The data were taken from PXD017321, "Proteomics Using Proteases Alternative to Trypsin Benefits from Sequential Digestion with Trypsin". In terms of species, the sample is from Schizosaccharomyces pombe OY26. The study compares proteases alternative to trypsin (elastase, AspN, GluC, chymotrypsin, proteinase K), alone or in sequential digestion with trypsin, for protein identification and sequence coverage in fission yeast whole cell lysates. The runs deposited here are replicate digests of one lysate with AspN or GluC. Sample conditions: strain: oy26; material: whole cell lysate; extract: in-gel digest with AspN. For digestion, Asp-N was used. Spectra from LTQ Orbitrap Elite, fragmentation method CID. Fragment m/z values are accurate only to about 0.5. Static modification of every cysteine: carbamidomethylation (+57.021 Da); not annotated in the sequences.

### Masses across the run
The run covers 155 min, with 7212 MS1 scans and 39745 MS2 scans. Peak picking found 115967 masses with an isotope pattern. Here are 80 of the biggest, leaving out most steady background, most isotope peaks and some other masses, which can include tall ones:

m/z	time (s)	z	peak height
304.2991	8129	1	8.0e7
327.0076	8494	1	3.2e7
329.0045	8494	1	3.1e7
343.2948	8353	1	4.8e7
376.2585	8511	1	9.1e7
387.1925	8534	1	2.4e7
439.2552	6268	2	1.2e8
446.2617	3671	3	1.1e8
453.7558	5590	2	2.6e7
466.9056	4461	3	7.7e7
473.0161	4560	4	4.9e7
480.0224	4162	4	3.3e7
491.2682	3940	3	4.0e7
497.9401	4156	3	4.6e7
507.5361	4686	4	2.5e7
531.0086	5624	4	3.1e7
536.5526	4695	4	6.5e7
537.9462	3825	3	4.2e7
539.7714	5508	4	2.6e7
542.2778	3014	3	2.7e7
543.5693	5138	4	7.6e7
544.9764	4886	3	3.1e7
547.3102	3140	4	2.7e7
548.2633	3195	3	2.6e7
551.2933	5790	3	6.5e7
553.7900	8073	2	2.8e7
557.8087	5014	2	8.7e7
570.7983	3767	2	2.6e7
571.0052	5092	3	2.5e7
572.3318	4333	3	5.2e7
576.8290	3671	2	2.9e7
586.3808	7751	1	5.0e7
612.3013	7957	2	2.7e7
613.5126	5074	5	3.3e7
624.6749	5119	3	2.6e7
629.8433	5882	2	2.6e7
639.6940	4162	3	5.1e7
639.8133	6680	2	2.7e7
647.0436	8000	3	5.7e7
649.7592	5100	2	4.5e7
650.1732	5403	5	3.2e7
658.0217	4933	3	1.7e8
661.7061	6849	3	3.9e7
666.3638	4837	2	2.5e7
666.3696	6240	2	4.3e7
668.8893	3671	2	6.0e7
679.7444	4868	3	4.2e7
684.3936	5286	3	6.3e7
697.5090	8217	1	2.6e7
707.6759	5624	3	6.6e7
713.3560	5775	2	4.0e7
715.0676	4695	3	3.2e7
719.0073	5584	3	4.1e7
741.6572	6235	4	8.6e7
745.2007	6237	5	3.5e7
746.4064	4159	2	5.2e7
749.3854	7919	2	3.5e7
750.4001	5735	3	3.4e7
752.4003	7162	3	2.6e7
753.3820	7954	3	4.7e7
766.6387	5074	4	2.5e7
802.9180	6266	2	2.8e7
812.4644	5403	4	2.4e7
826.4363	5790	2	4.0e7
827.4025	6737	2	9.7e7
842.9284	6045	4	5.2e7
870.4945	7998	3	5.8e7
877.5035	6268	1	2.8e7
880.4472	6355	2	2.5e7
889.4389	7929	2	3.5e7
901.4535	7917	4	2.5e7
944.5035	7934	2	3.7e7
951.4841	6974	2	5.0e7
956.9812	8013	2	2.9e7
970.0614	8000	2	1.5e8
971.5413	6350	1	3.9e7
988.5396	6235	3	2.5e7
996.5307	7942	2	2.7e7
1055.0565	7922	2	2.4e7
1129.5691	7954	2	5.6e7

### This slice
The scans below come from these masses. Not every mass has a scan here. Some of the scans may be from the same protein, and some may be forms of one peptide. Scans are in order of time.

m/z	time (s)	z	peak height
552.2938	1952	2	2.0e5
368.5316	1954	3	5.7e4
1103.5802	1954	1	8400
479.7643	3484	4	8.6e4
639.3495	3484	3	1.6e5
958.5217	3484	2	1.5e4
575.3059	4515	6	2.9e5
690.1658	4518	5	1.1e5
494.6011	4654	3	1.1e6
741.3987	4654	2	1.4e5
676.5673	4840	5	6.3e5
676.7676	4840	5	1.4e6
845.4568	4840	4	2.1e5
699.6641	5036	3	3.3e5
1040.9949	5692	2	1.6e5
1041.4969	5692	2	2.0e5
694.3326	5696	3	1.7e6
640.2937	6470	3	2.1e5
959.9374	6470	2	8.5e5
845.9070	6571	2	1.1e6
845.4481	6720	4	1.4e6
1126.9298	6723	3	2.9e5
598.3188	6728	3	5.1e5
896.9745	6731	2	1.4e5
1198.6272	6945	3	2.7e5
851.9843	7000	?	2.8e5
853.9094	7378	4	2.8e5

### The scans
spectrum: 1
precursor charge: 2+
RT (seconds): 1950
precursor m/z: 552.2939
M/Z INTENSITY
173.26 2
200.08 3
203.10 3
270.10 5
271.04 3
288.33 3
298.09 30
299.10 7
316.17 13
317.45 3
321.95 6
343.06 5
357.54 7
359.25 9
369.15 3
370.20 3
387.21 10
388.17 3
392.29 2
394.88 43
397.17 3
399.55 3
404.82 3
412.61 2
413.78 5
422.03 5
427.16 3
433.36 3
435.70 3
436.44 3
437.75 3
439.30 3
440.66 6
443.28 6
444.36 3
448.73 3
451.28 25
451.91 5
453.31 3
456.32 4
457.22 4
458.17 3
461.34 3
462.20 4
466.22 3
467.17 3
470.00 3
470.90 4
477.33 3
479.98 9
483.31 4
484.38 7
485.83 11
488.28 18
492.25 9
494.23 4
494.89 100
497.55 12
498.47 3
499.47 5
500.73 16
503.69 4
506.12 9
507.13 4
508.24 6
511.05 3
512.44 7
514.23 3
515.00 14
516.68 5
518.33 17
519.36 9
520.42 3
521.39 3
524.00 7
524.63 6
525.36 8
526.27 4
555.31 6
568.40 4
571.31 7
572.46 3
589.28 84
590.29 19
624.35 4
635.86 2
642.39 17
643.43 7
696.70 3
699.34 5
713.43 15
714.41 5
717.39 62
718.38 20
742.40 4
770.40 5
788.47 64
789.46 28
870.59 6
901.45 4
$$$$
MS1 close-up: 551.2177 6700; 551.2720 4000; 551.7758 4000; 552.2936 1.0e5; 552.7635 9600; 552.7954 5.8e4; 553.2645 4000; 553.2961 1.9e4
Assignment: DSIAKARGASAG [0.99]
Protein: Cell division cycle protein 48 (cdc48, Q9P3A7)
Interpreted peaks:
518.33  y6
589.28  y7
717.39  y8
788.47  y9
394.88  y9 2+
901.45  y10
451.28  y10 2+
494.89  y11 2+
203.10  b2
316.17  b3
387.21  b4
742.40  b7
515.00  b11 2+
571.31  y7-H2O
770.40  y9-H2O
485.83  y11-H2O 2+
298.09  b3-H2O
369.15  b4-H2O
568.40  b6-H2O
359.25  a4 or y8 2+
388.17  b4 isotope
572.46  y7-H2O isotope
590.29  y7 isotope
718.38  y8 isotope
789.46  y9 isotope

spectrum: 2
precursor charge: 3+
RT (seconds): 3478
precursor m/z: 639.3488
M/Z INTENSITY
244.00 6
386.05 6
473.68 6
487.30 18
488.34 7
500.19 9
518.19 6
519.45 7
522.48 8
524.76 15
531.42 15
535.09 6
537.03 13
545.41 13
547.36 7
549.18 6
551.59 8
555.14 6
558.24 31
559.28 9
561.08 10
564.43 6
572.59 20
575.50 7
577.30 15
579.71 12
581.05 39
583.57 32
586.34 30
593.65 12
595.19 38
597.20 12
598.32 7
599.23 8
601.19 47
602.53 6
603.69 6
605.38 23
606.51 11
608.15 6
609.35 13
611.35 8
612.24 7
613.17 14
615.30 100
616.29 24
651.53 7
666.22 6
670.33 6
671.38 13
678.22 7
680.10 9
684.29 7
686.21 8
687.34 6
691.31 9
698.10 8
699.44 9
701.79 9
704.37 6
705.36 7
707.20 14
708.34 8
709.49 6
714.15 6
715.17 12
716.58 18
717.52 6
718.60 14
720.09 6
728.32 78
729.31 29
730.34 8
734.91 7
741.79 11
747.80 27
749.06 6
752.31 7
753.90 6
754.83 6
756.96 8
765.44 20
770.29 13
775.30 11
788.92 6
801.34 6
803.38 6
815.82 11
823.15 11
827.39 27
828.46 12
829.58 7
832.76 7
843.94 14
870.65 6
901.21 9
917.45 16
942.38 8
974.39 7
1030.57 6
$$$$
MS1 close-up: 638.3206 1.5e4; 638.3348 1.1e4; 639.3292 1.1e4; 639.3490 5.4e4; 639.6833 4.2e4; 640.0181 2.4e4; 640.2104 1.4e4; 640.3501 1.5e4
Assignment: DGVNSKKNVFVIGATNRP [0.99]
Protein: Cell division cycle protein 48 (cdc48, Q9P3A7)
Interpreted peaks:
487.30  y4
558.24  y5
615.30  y6
728.32  y7
827.39  y8
974.39  y9
601.19  b6
942.38  b9
545.41  b10 2+
680.10  b13 2+
597.20  y6-H2O
823.15  y15 2+ or b16 2+
901.21  y17 2+ or b17 2+
488.34  y4 isotope
559.28  y5 isotope
616.29  y6 isotope
828.46  y8 isotope

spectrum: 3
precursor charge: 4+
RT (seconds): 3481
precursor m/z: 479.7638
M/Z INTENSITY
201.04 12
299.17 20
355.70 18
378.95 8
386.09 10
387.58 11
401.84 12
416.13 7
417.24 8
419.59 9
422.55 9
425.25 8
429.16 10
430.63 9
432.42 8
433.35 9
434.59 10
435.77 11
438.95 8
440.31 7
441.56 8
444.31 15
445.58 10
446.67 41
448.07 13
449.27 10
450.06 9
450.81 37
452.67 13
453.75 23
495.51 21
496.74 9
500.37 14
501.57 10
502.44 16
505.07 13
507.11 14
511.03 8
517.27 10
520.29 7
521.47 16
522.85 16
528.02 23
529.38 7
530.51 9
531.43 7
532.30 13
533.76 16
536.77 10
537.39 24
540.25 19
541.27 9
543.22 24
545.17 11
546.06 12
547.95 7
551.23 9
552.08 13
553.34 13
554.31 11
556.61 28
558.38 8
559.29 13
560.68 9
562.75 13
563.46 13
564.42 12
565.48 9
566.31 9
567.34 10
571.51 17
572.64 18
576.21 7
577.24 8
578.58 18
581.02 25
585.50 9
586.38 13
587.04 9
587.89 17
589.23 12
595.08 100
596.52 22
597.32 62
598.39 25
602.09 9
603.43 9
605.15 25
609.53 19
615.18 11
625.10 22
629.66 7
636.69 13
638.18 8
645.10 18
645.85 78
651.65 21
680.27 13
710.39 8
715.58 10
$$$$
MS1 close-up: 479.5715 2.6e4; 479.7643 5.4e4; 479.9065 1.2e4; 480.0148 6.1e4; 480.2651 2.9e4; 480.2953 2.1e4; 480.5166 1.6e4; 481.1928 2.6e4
Assignment: DGVNSKKNVFVIGATNRP [0.98]
Protein: Cell division cycle protein 48 (cdc48, Q9P3A7)
Interpreted peaks:
558.38  y5
615.18  y6
595.08  b11 2+
715.58  b14 2+
597.32  y6-H2O
386.09  b4 or y3
598.39  y6-H2O isotope

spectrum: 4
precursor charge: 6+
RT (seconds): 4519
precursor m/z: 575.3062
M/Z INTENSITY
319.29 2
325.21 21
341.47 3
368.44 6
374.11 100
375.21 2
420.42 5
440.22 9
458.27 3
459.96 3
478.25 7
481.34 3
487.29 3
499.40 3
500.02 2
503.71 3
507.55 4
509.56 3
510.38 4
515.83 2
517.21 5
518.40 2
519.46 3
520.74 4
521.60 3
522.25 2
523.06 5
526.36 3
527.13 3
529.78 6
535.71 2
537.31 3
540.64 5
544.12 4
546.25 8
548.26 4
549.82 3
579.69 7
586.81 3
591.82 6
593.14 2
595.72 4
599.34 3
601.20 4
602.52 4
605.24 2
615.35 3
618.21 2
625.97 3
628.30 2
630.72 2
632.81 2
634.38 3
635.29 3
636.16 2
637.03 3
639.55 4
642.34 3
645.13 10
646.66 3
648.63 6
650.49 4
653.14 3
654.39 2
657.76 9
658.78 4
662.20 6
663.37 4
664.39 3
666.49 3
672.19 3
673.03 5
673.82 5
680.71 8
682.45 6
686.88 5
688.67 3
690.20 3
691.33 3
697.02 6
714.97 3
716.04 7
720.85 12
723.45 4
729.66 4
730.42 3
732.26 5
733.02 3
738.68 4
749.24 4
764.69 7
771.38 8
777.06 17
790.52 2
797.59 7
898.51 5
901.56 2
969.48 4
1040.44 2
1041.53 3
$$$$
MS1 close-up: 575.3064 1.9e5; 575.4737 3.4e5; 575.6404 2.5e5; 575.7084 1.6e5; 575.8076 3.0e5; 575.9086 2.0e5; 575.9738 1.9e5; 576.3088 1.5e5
Assignment: DGMKARSNVVVMAATNRPNSIDPALRRFGRF [0.90]
Protein: Cell division cycle protein 48 (cdc48, Q9P3A7)
Interpreted peaks:
526.36  y4
682.45  y5
720.85  y19 3+
374.11  b7 2+
645.13  b12 2+
777.06  b22 3+

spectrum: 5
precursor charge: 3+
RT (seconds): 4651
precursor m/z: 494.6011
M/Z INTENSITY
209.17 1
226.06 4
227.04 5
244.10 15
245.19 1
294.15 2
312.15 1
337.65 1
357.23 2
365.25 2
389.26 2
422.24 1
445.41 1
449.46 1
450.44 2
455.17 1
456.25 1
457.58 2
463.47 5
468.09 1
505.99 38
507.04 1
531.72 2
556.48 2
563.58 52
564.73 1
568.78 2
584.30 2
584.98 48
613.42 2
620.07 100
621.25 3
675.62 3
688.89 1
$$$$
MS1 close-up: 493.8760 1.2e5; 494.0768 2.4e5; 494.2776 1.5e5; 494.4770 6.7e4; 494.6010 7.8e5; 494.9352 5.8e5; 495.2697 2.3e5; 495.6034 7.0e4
Assignment: DQIDPALMRPGRL [0.99]
Protein: Cell division cycle protein 48 (cdc48, Q9P3A7)
Interpreted peaks:
457.58  y8 2+
505.99  y9 2+
563.58  y10 2+
620.07  y11 2+
244.10  b2
357.23  b3
226.06  b2-H2O
227.04  b2-NH3

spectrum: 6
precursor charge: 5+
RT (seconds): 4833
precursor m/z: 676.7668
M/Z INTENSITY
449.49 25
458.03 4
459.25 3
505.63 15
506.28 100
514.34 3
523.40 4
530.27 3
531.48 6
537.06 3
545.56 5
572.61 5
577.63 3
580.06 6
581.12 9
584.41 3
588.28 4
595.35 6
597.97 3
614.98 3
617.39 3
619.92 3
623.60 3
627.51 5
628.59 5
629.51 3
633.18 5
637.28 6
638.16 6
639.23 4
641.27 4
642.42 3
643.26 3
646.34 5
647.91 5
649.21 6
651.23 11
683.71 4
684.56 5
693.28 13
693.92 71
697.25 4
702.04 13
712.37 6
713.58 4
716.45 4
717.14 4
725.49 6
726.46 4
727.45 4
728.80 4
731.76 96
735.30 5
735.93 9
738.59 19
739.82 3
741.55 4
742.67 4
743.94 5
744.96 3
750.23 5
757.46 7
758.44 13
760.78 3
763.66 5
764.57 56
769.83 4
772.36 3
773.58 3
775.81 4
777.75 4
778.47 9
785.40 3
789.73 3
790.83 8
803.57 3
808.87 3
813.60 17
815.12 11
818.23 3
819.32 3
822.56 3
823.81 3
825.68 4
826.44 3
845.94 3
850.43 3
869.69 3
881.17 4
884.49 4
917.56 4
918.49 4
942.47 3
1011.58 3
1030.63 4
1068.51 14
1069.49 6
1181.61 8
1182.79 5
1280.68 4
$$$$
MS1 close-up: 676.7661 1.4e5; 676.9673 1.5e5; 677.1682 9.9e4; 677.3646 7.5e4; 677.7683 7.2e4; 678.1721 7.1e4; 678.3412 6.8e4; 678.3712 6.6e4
Assignment: DGVNSKKNVFVIGATNRPDQIDPALMRPGRL via the M+1 peak [0.70]; else DGVNSKKNVFVIGATN(+0.98)RPDQIDPALMRPGRL [0.05]
Protein: Cell division cycle protein 48 (cdc48, Q9P3A7), if the peptide is right
Interpreted peaks, assuming the first:
506.28  y9 2+
764.57  y21 3+
942.47  b9
758.44  y21-H2O 3+ or y21-NH3 3+

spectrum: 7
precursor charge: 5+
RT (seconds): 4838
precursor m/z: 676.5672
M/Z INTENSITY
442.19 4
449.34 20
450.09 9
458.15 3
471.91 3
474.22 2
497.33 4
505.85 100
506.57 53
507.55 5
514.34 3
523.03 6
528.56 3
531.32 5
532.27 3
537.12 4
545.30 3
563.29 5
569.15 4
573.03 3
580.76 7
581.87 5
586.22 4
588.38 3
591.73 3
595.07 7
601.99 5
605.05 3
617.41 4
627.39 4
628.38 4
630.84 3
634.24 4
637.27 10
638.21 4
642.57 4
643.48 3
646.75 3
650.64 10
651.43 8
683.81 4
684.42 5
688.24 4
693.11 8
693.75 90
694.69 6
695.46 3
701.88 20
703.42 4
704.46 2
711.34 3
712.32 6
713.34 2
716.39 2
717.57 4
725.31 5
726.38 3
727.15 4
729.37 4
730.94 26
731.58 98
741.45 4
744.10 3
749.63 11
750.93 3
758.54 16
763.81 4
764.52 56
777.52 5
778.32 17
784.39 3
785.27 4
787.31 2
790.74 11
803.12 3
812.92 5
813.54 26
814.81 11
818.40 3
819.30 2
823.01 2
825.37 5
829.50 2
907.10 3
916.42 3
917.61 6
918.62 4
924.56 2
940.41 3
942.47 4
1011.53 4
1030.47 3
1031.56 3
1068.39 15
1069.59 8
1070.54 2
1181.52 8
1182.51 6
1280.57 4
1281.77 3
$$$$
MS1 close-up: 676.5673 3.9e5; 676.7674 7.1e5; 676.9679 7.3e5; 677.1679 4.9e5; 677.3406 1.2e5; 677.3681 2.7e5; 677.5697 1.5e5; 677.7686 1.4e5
Assignment: DGVNSKKNVFVIGATNRPDQIDPALMRPGRL [0.95]
Protein: Cell division cycle protein 48 (cdc48, Q9P3A7)
Interpreted peaks:
442.19  y4
505.85  y9 2+
693.75  y19 3+
764.52  y21 3+
813.54  y22 3+
942.47  b9
790.74  b22 3+

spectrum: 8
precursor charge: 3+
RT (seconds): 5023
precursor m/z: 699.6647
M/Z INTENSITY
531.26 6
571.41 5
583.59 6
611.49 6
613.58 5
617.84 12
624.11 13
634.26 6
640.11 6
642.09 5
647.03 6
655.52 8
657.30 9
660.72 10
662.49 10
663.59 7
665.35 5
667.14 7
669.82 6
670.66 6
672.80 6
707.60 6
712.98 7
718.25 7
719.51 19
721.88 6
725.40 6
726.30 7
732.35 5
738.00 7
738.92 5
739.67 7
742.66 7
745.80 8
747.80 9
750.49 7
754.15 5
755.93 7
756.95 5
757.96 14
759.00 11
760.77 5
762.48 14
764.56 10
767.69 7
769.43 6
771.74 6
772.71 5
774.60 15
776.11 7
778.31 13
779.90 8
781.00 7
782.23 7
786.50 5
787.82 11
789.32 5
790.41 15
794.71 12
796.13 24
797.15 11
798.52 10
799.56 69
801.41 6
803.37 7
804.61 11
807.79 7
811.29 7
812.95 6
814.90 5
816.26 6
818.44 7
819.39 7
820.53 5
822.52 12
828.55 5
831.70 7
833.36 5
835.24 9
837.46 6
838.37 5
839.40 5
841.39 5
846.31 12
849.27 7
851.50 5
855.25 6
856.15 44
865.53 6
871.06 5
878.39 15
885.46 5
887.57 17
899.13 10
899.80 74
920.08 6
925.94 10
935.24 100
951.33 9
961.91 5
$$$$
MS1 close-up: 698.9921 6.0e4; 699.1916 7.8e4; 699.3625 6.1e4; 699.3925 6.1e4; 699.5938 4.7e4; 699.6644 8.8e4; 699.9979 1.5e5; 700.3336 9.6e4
Assignment: DLASLCSEAAMQQIREKM(+15.99) [0.65]; else DLASLCSEAAM(+15.99)QQIREKM [0.35]
Protein: Cell division cycle protein 48 (cdc48, Q9P3A7)
Interpreted peaks, assuming the first:
719.51  y12 2+
799.56  y13 2+
856.15  y14 2+
899.80  y15 2+
935.24  y16 2+

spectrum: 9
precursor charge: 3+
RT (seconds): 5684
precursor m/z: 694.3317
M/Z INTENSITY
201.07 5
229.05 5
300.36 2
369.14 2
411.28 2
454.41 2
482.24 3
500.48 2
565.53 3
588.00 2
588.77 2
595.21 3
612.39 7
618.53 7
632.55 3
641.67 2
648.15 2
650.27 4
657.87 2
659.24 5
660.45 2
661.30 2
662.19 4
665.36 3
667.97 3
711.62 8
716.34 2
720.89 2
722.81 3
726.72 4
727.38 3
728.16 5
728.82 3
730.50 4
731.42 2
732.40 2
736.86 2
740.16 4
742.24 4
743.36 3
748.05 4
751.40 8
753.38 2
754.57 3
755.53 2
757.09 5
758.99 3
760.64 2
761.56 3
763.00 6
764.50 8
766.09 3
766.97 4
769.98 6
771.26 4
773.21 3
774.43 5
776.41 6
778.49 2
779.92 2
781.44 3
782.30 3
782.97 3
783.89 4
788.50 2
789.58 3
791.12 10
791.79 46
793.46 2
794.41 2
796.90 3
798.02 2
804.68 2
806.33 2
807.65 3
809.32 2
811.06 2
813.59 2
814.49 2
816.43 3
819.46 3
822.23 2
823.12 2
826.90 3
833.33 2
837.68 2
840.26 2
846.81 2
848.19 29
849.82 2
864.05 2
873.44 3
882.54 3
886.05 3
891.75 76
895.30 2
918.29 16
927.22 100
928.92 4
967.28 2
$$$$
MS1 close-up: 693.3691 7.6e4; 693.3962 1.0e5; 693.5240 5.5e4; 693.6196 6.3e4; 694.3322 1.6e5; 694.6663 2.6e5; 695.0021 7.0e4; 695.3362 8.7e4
Assignment: DLASLCSEAAMQQIREKM [0.90]
Protein: Cell division cycle protein 48 (cdc48, Q9P3A7)
Interpreted peaks:
791.79  y13 2+
848.19  y14 2+
891.75  y15 2+
927.22  y16 2+
229.05  b2
918.29  y16-H2O 2+ or y16-NH3 2+

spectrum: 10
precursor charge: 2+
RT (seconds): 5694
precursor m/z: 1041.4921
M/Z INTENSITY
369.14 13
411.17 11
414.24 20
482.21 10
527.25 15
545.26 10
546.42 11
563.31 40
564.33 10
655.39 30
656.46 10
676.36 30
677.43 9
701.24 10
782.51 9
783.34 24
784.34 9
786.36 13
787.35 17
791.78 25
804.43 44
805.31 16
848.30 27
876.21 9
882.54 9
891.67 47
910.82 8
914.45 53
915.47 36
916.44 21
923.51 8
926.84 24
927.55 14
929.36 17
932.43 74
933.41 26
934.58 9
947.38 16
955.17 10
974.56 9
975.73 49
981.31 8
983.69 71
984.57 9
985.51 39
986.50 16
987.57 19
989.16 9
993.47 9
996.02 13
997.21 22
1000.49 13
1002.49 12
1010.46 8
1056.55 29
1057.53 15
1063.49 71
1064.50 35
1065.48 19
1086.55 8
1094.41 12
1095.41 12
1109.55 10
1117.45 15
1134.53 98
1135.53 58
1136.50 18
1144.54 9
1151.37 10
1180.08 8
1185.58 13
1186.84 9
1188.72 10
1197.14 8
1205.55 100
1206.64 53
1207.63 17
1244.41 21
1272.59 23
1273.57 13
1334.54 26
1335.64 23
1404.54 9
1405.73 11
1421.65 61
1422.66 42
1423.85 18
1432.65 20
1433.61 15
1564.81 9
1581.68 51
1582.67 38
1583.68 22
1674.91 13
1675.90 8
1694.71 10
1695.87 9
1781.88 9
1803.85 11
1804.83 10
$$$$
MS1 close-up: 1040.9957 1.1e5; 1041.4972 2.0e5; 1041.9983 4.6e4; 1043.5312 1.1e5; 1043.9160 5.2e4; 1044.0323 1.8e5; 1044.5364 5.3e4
Assignment: DLASLCSEAAMQQIREKM via the M+1 peak [0.95]
Protein: Cell division cycle protein 48 (cdc48, Q9P3A7)
Interpreted peaks:
563.31  y4
676.36  y5
804.43  y6
932.43  y7
1063.49  y8
1134.53  y9
1205.55  y10
1334.54  y11
1421.65  y12
1581.68  y13
1694.71  y14
1781.88  y15
891.67  y15 2+
983.69  y17 2+
876.21  b8
947.38  b9
1803.85  b16
545.26  y4-H2O
786.36  y6-H2O
787.35  y6-NH3
914.45  y7-H2O
369.14  b4-H2O
482.21  b5-H2O
929.36  b9-H2O
1000.49  b10-H2O
848.30  a8
564.33  y4 isotope
677.43  y5 isotope
805.31  y6 isotope
915.47  y7-H2O isotope
933.41  y7 isotope
1064.50  y8 isotope
1135.53  y9 isotope
1206.64  y10 isotope
1335.64  y11 isotope
1422.66  y12 isotope
1582.67  y13 isotope
1695.87  y14 isotope
1804.83  b16 isotope

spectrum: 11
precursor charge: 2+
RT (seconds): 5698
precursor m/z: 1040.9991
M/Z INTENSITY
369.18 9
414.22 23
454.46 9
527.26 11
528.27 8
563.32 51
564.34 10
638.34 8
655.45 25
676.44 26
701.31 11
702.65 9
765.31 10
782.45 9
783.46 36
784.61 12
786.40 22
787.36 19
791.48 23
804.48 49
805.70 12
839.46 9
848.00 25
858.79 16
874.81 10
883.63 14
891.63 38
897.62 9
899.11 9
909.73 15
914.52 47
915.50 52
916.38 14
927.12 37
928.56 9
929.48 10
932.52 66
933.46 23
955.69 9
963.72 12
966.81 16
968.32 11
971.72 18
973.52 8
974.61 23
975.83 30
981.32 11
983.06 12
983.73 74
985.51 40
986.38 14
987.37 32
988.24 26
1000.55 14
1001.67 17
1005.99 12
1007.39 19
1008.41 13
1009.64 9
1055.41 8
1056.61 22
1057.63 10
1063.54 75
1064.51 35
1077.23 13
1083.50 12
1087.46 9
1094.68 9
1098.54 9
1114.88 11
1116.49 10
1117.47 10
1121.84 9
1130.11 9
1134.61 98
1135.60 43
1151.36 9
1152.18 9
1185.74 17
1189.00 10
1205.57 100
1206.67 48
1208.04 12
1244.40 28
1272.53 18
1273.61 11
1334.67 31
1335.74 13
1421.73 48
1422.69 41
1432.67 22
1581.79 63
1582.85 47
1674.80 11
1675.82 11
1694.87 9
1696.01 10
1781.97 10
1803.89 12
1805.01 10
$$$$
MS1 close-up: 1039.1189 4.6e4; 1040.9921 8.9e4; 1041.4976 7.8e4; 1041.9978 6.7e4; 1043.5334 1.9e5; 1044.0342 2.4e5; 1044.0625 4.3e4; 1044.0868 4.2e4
The same neutral mass as scan 9, at another charge and at about the same time. Recurring here: that scan's y13 2+, y14 2+, y15 2+ and y16 2+.
Assignment: DLASLCSEAAMQQIREKM [0.99]
Protein: Cell division cycle protein 48 (cdc48, Q9P3A7)
Interpreted peaks:
563.32  y4
676.44  y5
804.48  y6
932.52  y7
1063.54  y8
1134.61  y9
1205.57  y10
1334.67  y11
1421.73  y12
1581.79  y13
791.48  y13 2+
1694.87  y14
848.00  y14 2+
1781.97  y15
891.63  y15 2+
927.12  y16 2+
983.73  y17 2+
1674.80  b15
1803.89  b16
914.52  y7-H2O
915.50  y7-NH3
369.18  b4-H2O
929.48  b9-H2O
1000.55  b10-H2O
564.34  y4 isotope
916.38  y7-NH3 isotope
933.46  y7 isotope
1064.51  y8 isotope
1135.60  y9 isotope
1206.67  y10 isotope
1335.74  y11 isotope
1422.69  y12 isotope
1582.85  y13 isotope
1675.82  b15 isotope
1696.01  y14 isotope
1805.01  b16 isotope

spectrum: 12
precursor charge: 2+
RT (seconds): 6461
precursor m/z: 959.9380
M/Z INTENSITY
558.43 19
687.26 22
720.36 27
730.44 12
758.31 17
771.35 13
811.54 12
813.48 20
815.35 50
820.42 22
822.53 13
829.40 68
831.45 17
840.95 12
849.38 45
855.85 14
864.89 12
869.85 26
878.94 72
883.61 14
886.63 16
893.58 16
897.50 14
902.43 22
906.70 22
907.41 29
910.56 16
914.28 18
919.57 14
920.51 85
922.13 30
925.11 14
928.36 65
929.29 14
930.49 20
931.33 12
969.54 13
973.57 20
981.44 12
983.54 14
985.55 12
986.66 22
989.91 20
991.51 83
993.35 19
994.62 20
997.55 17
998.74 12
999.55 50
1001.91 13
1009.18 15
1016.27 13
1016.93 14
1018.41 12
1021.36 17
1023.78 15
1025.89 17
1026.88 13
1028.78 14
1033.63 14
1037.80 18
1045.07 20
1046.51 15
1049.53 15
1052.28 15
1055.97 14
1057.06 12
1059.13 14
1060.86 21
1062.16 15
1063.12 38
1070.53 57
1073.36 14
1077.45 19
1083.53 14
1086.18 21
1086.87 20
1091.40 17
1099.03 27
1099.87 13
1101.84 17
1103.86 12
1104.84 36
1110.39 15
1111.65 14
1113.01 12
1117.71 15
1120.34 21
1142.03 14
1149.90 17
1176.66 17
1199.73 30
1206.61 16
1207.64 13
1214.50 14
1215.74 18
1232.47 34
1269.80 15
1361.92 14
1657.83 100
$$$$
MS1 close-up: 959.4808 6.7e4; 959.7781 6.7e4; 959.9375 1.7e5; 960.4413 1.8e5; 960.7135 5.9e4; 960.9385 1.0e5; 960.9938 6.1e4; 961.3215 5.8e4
Assignment: DDVDLEQIAAETHGYVGS [0.99]
Protein: Cell division cycle protein 48 (cdc48, Q9P3A7)
Interpreted peaks:
720.36  y7
849.38  y8
920.51  y9
991.51  y10
1104.84  y11
1232.47  y12
558.43  b5
687.26  b6
815.35  b7
928.36  b8
999.55  b9
1070.53  b10
1199.73  b11
1657.83  b15
829.40  b15 2+
878.94  b16 2+
910.56  b8-H2O
981.44  b9-H2O
902.43  y17 2+ or y9-H2O
929.29  b8 isotope

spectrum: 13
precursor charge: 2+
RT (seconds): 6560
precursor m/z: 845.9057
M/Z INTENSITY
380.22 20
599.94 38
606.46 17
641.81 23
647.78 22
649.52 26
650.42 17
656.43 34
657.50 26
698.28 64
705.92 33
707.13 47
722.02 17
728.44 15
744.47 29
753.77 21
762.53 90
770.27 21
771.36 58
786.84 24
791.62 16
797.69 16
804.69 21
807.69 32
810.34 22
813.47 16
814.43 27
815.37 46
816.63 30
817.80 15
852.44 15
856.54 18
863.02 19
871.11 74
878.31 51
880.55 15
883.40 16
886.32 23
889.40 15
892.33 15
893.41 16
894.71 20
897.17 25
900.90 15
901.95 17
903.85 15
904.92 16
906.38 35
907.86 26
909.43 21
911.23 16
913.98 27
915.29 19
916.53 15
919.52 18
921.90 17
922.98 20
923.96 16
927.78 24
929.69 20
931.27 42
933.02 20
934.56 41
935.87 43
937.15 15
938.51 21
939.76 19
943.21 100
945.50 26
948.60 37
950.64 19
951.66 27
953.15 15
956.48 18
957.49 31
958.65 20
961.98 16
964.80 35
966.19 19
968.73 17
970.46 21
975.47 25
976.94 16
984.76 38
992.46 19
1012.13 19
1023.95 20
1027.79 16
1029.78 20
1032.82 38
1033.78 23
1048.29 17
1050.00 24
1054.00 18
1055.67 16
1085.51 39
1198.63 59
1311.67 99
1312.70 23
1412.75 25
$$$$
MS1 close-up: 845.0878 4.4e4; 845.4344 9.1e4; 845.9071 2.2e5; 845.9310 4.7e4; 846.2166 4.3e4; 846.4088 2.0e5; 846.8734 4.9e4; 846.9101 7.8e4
Assignment: DSGGGDRVVNQLLTEM [0.90]
Protein: Cell division cycle protein 48 (cdc48, Q9P3A7)
Interpreted peaks:
380.22  y3
606.46  y5
744.47  b8
957.49  b10
1085.51  b11
1198.63  b12
599.94  b12 2+
1311.67  b13
656.43  b13 2+
1412.75  b14
707.13  b14 2+
771.36  b15 2+
958.65  b10 isotope
1312.70  b13 isotope

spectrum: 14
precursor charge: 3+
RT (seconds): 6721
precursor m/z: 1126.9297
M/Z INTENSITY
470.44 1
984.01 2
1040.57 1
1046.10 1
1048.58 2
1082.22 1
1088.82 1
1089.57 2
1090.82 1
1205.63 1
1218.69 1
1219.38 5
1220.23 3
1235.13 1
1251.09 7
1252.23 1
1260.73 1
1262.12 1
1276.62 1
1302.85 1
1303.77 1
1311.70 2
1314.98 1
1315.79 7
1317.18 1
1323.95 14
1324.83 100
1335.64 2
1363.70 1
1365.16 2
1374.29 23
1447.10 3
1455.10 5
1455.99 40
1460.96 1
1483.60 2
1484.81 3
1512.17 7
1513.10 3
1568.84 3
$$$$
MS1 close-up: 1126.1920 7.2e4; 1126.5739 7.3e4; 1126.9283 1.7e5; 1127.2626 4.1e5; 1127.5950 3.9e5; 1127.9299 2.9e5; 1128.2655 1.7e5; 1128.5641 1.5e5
Assignment: DQLIYVPLPDEEARFSILQTQLRHTPVAE [0.90]
Protein: Cell division cycle protein 48 (cdc48, Q9P3A7)
Interpreted peaks:
1048.58  y18 2+
1219.38  y21 2+
1323.95  y23 2+
1455.10  y25 2+
1512.17  y26 2+
1568.84  y27 2+
1483.60  b13

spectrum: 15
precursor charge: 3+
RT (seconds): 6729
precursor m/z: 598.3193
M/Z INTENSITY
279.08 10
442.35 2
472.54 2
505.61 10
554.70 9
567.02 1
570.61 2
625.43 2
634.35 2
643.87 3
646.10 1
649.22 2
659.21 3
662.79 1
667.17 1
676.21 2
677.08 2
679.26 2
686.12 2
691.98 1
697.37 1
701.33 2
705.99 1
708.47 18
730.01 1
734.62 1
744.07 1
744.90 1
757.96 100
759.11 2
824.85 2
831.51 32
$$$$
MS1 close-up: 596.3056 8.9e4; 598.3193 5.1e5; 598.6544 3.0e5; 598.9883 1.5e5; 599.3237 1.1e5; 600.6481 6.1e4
Assignment: DIFDKARAAAPCVVFL [0.90]
Protein: Cell division cycle protein 48 (cdc48, Q9P3A7)
Interpreted peaks:
279.08  y2
659.21  b12 2+
708.47  b13 2+
757.96  b14 2+
505.61  b14 3+
831.51  b15 2+
554.70  b15 3+

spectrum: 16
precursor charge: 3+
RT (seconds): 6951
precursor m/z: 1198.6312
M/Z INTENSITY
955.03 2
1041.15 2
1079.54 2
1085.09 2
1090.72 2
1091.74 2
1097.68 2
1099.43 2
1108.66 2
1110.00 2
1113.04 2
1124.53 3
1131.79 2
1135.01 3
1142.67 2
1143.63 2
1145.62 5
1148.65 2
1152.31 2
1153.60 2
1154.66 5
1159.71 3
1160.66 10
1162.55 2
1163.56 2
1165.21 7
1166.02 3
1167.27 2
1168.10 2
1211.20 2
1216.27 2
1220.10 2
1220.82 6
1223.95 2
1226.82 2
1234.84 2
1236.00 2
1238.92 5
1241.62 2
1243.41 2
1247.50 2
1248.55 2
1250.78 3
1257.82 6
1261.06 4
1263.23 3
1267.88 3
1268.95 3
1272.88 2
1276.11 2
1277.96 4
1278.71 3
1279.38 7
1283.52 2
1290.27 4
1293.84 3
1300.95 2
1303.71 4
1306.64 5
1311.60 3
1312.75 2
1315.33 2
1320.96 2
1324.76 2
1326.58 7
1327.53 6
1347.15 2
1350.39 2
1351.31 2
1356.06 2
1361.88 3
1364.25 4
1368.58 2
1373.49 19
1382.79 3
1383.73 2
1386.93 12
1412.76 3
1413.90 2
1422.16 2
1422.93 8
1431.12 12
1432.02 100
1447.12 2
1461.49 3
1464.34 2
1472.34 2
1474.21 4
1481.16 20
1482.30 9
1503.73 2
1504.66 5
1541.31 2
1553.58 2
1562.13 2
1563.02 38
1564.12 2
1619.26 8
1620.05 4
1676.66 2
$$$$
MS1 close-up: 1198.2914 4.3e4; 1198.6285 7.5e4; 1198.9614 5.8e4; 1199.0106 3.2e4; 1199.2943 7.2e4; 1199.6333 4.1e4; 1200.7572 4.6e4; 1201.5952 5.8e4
Assignment: DQLIYVPLPDEEARFSILQTQLRHTPVAEDV via the M+1 peak [0.40]; else DQLIYVPLPDEEARFSILQTQ(+0.98)LRHTPVAEDV [0.35]; else DQLIYVPLPDEEARFSILQ(+0.98)TQLRHTPVAEDV [0.15]
Protein: Cell division cycle protein 48 (cdc48, Q9P3A7)
Interpreted peaks, assuming the first:
1431.12  y25 2+
1481.16  y26 2+
1154.66  b10
1412.76  b12
1413.90  b12 isotope

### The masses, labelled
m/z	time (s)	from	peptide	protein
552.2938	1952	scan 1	DSIAKARGASAG	cdc48
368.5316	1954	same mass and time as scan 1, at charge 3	DSIAKARGASAG	cdc48
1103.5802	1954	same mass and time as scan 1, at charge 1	DSIAKARGASAG	cdc48
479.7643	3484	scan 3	DGVNSKKNVFVIGATNRP	cdc48
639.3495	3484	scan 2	DGVNSKKNVFVIGATNRP	cdc48
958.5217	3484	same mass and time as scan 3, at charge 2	DGVNSKKNVFVIGATNRP	cdc48
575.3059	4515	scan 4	DGMKARSNVVVMAATNRPNSIDPALRRFGRF	cdc48
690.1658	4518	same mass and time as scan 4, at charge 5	DGMKARSNVVVMAATNRPNSIDPALRRFGRF	cdc48
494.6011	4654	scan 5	DQIDPALMRPGRL	cdc48
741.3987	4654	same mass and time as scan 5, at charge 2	DQIDPALMRPGRL	cdc48
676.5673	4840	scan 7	DGVNSKKNVFVIGATNRPDQIDPALMRPGRL	cdc48
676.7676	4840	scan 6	DGVNSKKNVFVIGATNRPDQIDPALMRPGRL via the M+1 peak (uncertain)	cdc48, if the peptide is right
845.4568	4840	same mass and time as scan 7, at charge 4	DGVNSKKNVFVIGATNRPDQIDPALMRPGRL	cdc48
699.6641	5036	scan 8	DLASLCSEAAMQQIREKM(+15.99) (site uncertain)	cdc48
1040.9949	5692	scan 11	DLASLCSEAAMQQIREKM	cdc48
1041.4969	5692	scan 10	DLASLCSEAAMQQIREKM via the M+1 peak	cdc48
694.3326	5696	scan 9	DLASLCSEAAMQQIREKM	cdc48
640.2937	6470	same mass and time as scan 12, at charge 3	DDVDLEQIAAETHGYVGS	cdc48
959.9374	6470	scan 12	DDVDLEQIAAETHGYVGS	cdc48
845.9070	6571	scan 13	DSGGGDRVVNQLLTEM	cdc48
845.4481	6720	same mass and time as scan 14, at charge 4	DQLIYVPLPDEEARFSILQTQLRHTPVAE	cdc48
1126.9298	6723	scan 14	DQLIYVPLPDEEARFSILQTQLRHTPVAE	cdc48
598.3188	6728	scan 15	DIFDKARAAAPCVVFL	cdc48
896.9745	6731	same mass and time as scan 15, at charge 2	DIFDKARAAAPCVVFL	cdc48
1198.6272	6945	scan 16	DQLIYVPLPDEEARFSILQTQLRHTPVAEDV via the M+1 peak (uncertain)	cdc48
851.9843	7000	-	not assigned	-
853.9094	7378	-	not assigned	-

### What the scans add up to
- Scans 1, 2, 3, 4, 5, 7, 8, 9, 10, 11, 12, 13, 14, 15 and 16: 11 peptides of Cell division cycle protein 48 (cdc48, Q9P3A7). These scans cover residues 353-383, 412-447, 581-596 and 600-689 of its 815 residues. Scan 6 may belong here too.